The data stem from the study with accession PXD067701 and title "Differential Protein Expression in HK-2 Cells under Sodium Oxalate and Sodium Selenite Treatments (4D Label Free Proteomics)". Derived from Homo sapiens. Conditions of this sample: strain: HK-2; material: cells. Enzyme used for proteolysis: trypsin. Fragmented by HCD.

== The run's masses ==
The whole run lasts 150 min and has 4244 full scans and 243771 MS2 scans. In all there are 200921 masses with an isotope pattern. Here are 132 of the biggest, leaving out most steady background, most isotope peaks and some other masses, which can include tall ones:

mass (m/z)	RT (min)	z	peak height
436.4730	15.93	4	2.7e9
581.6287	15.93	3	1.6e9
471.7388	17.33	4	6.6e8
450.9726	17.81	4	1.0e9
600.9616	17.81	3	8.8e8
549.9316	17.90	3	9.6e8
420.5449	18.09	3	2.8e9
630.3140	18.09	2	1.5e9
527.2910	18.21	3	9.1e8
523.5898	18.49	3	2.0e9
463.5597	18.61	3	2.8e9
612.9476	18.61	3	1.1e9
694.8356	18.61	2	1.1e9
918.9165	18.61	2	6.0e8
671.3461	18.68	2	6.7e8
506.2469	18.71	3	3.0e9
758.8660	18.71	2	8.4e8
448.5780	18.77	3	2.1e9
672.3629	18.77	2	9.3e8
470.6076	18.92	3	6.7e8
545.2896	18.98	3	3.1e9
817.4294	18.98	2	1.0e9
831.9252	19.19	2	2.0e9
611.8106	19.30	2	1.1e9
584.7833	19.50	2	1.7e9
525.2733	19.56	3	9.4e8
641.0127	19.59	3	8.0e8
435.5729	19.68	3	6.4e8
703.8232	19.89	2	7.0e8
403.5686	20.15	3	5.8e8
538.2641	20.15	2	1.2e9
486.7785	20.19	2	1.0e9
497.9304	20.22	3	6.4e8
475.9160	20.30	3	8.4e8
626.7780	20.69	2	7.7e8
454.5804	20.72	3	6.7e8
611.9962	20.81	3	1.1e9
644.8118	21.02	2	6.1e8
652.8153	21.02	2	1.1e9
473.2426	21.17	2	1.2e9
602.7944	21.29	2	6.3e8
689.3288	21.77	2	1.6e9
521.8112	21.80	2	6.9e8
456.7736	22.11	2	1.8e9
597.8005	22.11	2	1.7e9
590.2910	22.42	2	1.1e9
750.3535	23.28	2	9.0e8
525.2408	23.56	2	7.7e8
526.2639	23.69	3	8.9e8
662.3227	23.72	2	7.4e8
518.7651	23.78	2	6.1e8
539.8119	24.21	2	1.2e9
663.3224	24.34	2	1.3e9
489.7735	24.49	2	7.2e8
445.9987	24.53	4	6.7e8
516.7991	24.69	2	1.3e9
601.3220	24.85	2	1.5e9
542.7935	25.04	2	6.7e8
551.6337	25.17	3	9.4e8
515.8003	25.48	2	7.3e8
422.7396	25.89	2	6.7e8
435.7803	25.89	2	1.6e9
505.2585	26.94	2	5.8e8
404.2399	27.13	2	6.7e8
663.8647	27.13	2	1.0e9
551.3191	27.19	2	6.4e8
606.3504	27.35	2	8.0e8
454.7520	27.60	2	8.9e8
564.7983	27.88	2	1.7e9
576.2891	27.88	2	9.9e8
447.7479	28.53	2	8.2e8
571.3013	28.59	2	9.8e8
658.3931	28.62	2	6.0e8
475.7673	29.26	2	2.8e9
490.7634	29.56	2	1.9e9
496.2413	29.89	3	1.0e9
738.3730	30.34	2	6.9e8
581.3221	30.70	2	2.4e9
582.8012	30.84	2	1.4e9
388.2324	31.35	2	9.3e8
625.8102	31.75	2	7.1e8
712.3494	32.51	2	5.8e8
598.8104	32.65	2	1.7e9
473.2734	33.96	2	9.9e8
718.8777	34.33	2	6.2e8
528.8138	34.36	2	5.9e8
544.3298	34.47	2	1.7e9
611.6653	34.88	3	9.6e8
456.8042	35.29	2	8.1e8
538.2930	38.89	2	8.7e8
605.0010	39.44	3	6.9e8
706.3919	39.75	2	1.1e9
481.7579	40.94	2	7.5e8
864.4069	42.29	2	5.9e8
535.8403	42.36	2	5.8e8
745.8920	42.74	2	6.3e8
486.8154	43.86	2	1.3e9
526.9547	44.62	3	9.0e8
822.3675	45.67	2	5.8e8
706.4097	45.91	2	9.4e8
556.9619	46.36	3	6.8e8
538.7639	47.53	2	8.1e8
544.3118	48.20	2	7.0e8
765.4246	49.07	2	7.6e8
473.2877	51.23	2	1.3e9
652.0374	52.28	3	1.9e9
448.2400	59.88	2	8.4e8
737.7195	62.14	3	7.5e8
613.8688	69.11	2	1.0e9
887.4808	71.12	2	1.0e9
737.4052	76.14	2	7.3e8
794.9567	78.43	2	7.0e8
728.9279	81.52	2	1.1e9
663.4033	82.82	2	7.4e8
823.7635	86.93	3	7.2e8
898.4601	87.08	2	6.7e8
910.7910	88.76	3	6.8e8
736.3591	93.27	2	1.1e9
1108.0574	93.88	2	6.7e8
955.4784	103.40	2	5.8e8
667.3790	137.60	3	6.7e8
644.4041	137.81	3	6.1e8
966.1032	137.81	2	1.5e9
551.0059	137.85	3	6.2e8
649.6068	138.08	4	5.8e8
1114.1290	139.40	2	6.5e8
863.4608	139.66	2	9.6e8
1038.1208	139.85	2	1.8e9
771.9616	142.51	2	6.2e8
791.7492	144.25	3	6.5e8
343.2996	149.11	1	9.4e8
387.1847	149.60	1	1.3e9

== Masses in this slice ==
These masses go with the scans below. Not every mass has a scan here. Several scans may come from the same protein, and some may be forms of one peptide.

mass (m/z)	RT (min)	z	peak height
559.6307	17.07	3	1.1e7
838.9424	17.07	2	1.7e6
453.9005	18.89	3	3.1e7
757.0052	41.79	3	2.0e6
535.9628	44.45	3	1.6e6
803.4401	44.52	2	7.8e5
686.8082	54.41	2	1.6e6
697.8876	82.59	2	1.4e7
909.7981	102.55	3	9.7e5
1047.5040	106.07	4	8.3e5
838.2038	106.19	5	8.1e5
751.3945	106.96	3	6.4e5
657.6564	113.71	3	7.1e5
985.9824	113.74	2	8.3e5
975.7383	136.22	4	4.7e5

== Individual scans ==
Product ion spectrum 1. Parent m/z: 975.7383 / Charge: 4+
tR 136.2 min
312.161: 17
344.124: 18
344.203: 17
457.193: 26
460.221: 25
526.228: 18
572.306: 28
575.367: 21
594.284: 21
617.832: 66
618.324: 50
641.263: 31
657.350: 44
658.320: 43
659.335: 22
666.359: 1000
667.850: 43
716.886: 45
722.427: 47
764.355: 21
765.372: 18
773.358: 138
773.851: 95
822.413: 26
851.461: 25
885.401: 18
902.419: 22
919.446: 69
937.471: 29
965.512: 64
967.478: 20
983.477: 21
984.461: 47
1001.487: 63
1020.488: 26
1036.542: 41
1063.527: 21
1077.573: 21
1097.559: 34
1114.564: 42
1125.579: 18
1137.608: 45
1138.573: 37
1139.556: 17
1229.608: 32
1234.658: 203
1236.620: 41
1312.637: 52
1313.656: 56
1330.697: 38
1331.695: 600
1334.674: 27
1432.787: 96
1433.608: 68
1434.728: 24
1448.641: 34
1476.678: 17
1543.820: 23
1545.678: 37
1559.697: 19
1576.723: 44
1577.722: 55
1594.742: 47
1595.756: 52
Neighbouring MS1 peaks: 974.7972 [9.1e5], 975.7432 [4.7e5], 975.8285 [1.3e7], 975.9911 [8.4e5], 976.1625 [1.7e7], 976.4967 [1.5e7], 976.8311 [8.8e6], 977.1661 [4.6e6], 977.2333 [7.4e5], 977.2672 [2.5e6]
Interpretation: GLAEALQMEVKPYN(+0.98)VYITVAYPPDTDTPGFAEENR
Chance of being right: 30%
Other contenders: GLAEALQMEVKPYNVYITVAYPPDTDTPGFAEENR as its M+1 isotope 10%
The extra dalton could be deamidation or an isotope peak.
Marked peaks (top candidate): 765.37 -> y6 | 919.45 -> y8 | 460.22 -> y8^2 | 1020.49 -> y9 | 1448.64 -> y13 | 1545.68 -> y14 | 773.36 -> y14^2 | 902.42 -> y8-NH3 | 764.36 -> y14-H2O^2 | 666.36 -> b7-NH3

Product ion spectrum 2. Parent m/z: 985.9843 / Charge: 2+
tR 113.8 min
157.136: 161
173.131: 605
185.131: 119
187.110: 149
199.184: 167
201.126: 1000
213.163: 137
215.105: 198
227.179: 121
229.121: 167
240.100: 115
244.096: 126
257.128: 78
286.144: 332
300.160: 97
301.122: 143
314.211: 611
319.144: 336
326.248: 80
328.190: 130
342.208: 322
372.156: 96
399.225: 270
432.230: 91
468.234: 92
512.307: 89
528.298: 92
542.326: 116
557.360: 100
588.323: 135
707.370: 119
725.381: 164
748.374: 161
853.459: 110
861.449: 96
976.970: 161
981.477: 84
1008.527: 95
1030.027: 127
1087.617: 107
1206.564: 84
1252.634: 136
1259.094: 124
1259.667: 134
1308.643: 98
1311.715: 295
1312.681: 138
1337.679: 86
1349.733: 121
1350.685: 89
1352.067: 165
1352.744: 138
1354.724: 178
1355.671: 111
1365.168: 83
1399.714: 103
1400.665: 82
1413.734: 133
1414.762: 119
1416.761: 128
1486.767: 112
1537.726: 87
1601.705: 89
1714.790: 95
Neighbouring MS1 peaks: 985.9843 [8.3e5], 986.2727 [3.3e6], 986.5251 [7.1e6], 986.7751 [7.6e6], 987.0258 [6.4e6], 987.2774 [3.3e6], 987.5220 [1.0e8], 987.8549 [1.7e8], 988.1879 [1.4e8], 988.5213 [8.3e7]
Interpretation: QQLDSFDEFIQMSVQR
Chance of being right: 90%
Other contenders: none
Marked peaks: 748.37 -> y6 | 861.45 -> y7 | 1008.53 -> y8 | 1601.71 -> y13 | 1714.79 -> y14 | 257.13 -> b2 | 286.14 -> y2-NH3 | 240.10 -> b2-NH3 | 342.21 -> a3 | 976.97 -> precursor-H2O^2

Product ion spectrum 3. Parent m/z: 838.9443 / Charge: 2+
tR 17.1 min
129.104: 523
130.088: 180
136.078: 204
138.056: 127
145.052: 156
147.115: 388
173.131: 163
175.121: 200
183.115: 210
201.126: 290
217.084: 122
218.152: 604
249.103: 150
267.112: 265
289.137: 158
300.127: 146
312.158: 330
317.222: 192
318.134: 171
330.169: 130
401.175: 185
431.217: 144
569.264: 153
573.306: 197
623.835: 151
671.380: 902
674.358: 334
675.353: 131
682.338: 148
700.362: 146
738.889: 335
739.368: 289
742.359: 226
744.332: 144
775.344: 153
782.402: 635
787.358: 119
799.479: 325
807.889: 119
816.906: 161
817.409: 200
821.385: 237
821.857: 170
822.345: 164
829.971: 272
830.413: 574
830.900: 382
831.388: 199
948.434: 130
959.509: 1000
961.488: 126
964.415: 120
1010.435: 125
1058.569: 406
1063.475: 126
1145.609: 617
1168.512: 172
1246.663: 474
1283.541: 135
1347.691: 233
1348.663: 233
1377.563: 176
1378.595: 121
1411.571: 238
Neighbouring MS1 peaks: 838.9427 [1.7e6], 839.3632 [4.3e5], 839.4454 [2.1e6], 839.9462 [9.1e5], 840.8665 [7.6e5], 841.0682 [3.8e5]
Interpretation: ISETTSVC(+57.02)KPEQVAK
Chance of being right: 99%
Other contenders: none
Marked peaks: 147.12 -> y1 | 218.15 -> y2 | 317.22 -> y3 | 671.38 -> y6 | 799.48 -> y7 | 959.51 -> y8 | 1058.57 -> y9 | 1145.61 -> y10 | 573.31 -> y10^2 | 1246.66 -> y11 | 623.84 -> y11^2 | 1347.69 -> y12 | 674.36 -> y12^2 | 738.89 -> y13^2 | 782.40 -> y14^2 | 201.13 -> b2 | 330.17 -> b3 | 431.22 -> b4 | 129.10 -> y1-H2O | 130.09 -> y1-NH3 | 183.12 -> b2-H2O | 312.16 -> b3-H2O | 700.36 -> b7-H2O | 173.13 -> a2 | 217.08 -> internal SE | 289.14 -> internal C(+57.02)K | 318.13 -> internal SET

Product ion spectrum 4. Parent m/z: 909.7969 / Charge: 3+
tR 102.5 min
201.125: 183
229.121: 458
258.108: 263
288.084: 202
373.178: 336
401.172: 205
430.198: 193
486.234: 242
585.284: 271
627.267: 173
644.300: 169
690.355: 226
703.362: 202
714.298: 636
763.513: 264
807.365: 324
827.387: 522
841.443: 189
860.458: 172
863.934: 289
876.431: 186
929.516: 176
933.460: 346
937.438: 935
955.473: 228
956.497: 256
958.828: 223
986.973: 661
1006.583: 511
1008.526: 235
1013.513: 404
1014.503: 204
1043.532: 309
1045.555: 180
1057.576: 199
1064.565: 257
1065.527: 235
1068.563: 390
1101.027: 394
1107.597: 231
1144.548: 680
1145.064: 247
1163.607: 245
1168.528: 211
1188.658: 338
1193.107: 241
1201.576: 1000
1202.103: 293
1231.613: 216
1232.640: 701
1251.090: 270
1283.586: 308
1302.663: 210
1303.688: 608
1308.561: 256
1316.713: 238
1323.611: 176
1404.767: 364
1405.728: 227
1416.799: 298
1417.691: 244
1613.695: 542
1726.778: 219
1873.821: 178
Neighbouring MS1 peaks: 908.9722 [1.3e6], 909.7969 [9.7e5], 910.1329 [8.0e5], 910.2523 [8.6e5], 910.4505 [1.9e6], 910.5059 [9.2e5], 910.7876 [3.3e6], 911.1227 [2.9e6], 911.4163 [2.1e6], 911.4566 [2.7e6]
Interpretation: (-17.03)-QLHNTLWGMVC(+57.02)PAETPEGHAVGLVK
Chance of being right: 90%
Other contenders: none
Marked peaks: 1006.58 -> y10 | 1107.60 -> y11 | 1404.77 -> y14 | 690.36 -> b6 | 876.43 -> b7 | 933.46 -> b8 | 1323.61 -> b11

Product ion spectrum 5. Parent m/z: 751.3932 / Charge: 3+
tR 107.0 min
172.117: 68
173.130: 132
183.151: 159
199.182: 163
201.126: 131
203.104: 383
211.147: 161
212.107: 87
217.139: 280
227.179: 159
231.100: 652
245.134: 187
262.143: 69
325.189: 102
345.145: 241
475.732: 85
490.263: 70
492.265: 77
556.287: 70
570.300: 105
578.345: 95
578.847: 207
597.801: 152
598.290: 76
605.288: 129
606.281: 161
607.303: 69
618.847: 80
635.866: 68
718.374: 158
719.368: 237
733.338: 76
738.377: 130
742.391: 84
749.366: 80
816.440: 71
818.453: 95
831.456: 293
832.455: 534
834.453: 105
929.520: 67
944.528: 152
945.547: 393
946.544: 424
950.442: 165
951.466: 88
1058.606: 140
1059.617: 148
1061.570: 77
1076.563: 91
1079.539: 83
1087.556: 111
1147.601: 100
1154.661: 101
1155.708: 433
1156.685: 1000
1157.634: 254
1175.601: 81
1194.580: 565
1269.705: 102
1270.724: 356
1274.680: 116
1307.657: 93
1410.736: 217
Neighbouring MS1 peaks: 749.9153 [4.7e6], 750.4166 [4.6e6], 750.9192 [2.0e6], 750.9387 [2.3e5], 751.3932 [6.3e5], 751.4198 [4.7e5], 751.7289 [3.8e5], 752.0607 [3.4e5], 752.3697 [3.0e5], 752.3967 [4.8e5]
Interpretation: MILGVC(+57.02)ASIIPFPDHNQSPR
Chance of being right: 85%
Other contenders: none
Marked peaks: 738.38 -> y6 | 950.44 -> y8 | 475.73 -> y8^2 | 1194.58 -> y10 | 597.80 -> y10^2 | 1307.66 -> y11 | 245.13 -> b2 | 1058.61 -> b10 | 217.14 -> a2 | 1059.62 -> b10 M+1

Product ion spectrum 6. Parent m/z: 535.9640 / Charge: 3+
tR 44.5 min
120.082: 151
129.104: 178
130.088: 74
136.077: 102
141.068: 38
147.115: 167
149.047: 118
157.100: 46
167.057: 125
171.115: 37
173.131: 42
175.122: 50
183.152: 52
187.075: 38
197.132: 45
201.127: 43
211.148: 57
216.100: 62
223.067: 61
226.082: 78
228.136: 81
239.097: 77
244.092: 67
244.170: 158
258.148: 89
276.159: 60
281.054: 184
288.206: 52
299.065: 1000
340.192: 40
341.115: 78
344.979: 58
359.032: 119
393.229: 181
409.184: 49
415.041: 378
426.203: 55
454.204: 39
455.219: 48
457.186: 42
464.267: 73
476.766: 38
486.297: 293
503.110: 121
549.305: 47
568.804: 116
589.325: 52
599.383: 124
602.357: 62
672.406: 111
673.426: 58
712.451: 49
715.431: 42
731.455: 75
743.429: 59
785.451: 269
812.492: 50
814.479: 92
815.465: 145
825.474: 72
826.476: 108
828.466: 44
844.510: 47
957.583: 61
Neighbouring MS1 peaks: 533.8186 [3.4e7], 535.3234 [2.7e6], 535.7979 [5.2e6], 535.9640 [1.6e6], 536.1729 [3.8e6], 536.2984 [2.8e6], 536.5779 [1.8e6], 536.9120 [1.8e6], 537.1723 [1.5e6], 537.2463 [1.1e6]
Interpretation: NELLPSHPLELSEK
Chance of being right: 90%
Other contenders: none
Marked peaks: 147.12 -> y1 | 276.16 -> y2 | 815.47 -> y7 | 476.77 -> y8^2 | 568.80 -> y10^2 | 244.09 -> b2 | 129.10 -> y1-H2O | 130.09 -> y1-NH3 | 258.15 -> y2-H2O | 226.08 -> b2-H2O | 549.31 -> b5-H2O | 216.10 -> a2

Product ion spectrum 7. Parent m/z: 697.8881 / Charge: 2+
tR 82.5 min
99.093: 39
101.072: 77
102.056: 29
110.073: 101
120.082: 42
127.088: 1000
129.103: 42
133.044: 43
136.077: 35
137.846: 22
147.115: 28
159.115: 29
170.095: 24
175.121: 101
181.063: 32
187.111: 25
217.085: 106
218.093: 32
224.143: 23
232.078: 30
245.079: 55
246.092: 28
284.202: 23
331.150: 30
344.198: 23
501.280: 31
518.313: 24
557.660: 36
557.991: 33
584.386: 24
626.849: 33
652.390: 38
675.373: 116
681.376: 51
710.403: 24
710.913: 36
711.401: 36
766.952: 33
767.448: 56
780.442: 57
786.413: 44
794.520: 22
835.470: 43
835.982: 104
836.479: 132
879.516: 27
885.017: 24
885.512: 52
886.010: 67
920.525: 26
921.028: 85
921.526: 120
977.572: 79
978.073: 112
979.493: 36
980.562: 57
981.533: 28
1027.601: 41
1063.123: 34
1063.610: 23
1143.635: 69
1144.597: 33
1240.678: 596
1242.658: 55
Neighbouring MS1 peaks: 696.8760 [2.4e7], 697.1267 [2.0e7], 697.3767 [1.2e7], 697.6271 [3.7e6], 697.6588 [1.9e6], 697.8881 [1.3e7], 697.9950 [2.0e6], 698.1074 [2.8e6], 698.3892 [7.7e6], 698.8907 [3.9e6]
Interpretation: unidentified

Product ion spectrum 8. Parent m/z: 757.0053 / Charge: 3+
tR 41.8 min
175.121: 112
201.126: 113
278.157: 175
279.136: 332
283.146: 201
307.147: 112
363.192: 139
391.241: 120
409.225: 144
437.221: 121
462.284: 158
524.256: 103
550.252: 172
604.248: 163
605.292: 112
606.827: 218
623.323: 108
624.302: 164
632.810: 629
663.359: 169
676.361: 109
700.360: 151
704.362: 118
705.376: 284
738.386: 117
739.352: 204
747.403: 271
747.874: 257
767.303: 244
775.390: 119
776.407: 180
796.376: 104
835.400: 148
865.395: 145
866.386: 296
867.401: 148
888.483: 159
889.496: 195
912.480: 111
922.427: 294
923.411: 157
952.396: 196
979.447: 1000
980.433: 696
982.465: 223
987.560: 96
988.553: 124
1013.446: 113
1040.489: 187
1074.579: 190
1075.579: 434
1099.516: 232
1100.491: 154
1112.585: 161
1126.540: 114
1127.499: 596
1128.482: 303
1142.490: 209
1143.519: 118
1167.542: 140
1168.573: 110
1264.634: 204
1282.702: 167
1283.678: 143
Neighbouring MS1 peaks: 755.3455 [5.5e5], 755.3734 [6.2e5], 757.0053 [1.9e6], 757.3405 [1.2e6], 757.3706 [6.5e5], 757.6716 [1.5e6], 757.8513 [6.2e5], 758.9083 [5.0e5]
Interpretation: SSEYHYVGGFYGGC(+57.02)NEALMK
Chance of being right: 90%
Other contenders: none
Marked peaks: 278.16 -> y2 | 391.24 -> y3 | 462.28 -> y4 | 705.38 -> y6 | 865.40 -> y7 | 922.43 -> y8 | 979.45 -> y9 | 1142.49 -> y10 | 604.25 -> b5 | 767.30 -> b6 | 866.39 -> b7 | 923.41 -> b8 | 980.43 -> b9 | 1127.50 -> b10

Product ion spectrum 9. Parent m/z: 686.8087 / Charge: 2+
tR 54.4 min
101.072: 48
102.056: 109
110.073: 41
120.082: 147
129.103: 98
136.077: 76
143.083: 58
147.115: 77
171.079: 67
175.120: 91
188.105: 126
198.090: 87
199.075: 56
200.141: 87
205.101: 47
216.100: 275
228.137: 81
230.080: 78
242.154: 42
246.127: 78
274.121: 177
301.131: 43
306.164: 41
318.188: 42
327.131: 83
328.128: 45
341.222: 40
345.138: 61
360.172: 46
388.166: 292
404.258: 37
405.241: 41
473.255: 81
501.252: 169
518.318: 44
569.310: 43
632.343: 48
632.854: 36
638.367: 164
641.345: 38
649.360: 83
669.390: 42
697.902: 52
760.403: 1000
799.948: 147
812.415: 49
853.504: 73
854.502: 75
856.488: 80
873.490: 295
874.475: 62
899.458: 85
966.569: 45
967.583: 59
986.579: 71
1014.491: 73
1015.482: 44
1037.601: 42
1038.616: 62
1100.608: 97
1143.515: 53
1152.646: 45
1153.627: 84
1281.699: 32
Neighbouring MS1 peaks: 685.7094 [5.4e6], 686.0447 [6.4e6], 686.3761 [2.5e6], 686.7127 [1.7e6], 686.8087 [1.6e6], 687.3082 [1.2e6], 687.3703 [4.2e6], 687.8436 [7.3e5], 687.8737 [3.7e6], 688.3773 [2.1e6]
Interpretation: DNEDSYMLVMR
Chance of being right: 90%
Other contenders: none
Marked peaks: 175.12 -> y1 | 306.16 -> y2 | 518.32 -> y4 | 649.36 -> y5 | 812.42 -> y6 | 899.46 -> y7 | 1014.49 -> y8 | 1143.52 -> y9 | 230.08 -> b2 | 632.34 -> y5-NH3 | 102.06 -> immonium E | 136.08 -> immonium Y

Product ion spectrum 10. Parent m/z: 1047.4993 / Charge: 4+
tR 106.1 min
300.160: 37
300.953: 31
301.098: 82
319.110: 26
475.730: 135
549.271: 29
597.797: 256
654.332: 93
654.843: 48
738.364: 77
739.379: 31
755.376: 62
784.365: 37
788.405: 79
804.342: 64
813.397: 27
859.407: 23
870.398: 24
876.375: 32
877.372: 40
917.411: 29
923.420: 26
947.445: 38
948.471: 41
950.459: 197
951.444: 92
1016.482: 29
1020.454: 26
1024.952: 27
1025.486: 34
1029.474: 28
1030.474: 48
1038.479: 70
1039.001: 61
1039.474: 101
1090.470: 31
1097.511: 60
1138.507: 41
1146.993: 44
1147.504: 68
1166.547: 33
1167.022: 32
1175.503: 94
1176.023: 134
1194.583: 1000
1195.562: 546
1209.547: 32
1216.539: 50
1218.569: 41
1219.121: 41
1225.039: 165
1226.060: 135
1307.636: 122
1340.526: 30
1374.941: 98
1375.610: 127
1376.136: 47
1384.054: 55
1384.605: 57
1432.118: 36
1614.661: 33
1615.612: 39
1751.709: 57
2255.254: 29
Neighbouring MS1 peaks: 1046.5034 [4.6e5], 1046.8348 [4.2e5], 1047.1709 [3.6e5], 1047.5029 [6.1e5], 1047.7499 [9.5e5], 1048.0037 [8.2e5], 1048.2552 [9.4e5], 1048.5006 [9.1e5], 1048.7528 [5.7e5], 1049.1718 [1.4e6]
Relative to scan 5, the neutral mass is about 1934.81 Da heavier. Shared peaks include that scan's y6, y8, y8^2, y10, y10^2 and y11.
Interpretation: EVAYC(+57.02)STYTHC(+57.02)EIHPSMILGVC(+57.02)ASIIPFPDHNQSPR
Chance of being right: 90%
Other contenders: none
Marked peaks: 738.36 -> y6 | 950.46 -> y8 | 475.73 -> y8^2 | 1097.51 -> y9 | 1194.58 -> y10 | 597.80 -> y10^2 | 1307.64 -> y11 | 654.33 -> y11^2 | 300.16 -> b3 | 1614.66 -> b13 | 1751.71 -> b14 | 876.38 -> b14^2 | 1090.47 -> b18^2 | 1146.99 -> b19^2 | 1175.50 -> b20^2 | 1225.04 -> b21^2 | 870.40 -> b22^3 | 301.10 -> internal C(+57.02)AS-H2O | 319.11 -> internal C(+57.02)AS | 1147.50 -> b19^2 M+1

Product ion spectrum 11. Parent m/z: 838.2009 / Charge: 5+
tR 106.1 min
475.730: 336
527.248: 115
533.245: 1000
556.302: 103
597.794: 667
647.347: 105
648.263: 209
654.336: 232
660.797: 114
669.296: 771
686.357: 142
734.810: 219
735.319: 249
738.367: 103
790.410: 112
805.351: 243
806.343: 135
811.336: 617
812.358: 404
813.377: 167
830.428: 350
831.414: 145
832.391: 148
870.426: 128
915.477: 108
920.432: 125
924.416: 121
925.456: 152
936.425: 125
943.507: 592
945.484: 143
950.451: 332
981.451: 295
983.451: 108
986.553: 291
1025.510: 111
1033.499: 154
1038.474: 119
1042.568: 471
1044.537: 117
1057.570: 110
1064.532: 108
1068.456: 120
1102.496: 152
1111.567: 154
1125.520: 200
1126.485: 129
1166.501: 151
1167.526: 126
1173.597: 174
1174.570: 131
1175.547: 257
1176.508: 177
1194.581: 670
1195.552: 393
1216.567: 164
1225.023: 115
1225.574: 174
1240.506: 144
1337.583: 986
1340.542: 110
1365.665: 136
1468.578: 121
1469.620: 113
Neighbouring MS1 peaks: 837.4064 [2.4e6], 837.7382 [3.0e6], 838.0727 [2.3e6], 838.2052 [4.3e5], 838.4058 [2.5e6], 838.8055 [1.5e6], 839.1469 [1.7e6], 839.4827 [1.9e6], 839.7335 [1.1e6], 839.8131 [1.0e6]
Same neutral mass as scan 10, at another charge and at about the same time. The peaks in common include scan 10's y6, y8, y8^2, y10, y10^2 and y11^2.
Interpretation: EVAYC(+57.02)STYTHC(+57.02)EIHPSMILGVC(+57.02)ASIIPFPDHNQSPR
Chance of being right: 60%
Other contenders: none
Marked peaks: 738.37 -> y6 | 950.45 -> y8 | 475.73 -> y8^2 | 1194.58 -> y10 | 597.79 -> y10^2 | 654.34 -> y11^2 | 811.34 -> b7 | 1175.55 -> b20^2
Probably mixed in: VLEC(+57.02)LASGIVMPDGSGIYDPC(+57.02)EK [z=3] - 533.25 -> y4 | 686.36 -> b6 | 924.42 -> y7 | 943.51 -> b9 | 981.45 -> y8 | 1042.57 -> b10 | 1337.58 -> y12

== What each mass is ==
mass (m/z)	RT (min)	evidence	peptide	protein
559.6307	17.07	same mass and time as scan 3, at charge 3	ISETTSVC(+57.02)KPEQVAK	KDSR
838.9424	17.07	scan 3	ISETTSVC(+57.02)KPEQVAK	KDSR
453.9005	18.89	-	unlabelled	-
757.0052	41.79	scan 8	SSEYHYVGGFYGGC(+57.02)NEALMK	CTSC
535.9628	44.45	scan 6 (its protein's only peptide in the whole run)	NELLPSHPLELSEK	POMP (rests on one peptide)
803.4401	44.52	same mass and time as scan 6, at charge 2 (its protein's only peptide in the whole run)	NELLPSHPLELSEK	POMP (rests on one peptide)
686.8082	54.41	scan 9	DNEDSYMLVMR	PIP4K2C
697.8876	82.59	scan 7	unlabelled	-
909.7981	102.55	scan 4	(-17.03)-QLHNTLWGMVC(+57.02)PAETPEGHAVGLVK	POLR2B
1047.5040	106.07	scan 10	EVAYC(+57.02)STYTHC(+57.02)EIHPSMILGVC(+57.02)ASIIPFPDHNQSPR	POLR2B
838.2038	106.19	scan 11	EVAYC(+57.02)STYTHC(+57.02)EIHPSMILGVC(+57.02)ASIIPFPDHNQSPR (uncertain)	POLR2B, if the peptide is right
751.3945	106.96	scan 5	MILGVC(+57.02)ASIIPFPDHNQSPR	POLR2B
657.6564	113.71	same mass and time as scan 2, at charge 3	QQLDSFDEFIQMSVQR	POLR2B
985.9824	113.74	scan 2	QQLDSFDEFIQMSVQR	POLR2B
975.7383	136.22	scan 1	GLAEALQMEVKPYN(+0.98)VYITVAYPPDTDTPGFAEENR (only a guess)	KDSR, if the peptide is right

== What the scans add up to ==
- Scans 2, 4, 5 and 10: 4 peptides of DNA-directed RNA polymerase II subunit RPB2 (POLR2B, P30876). These scans cover residues 42-57, 500-524 and 686-721 of its 1174 residues. Scan 11 may belong here too.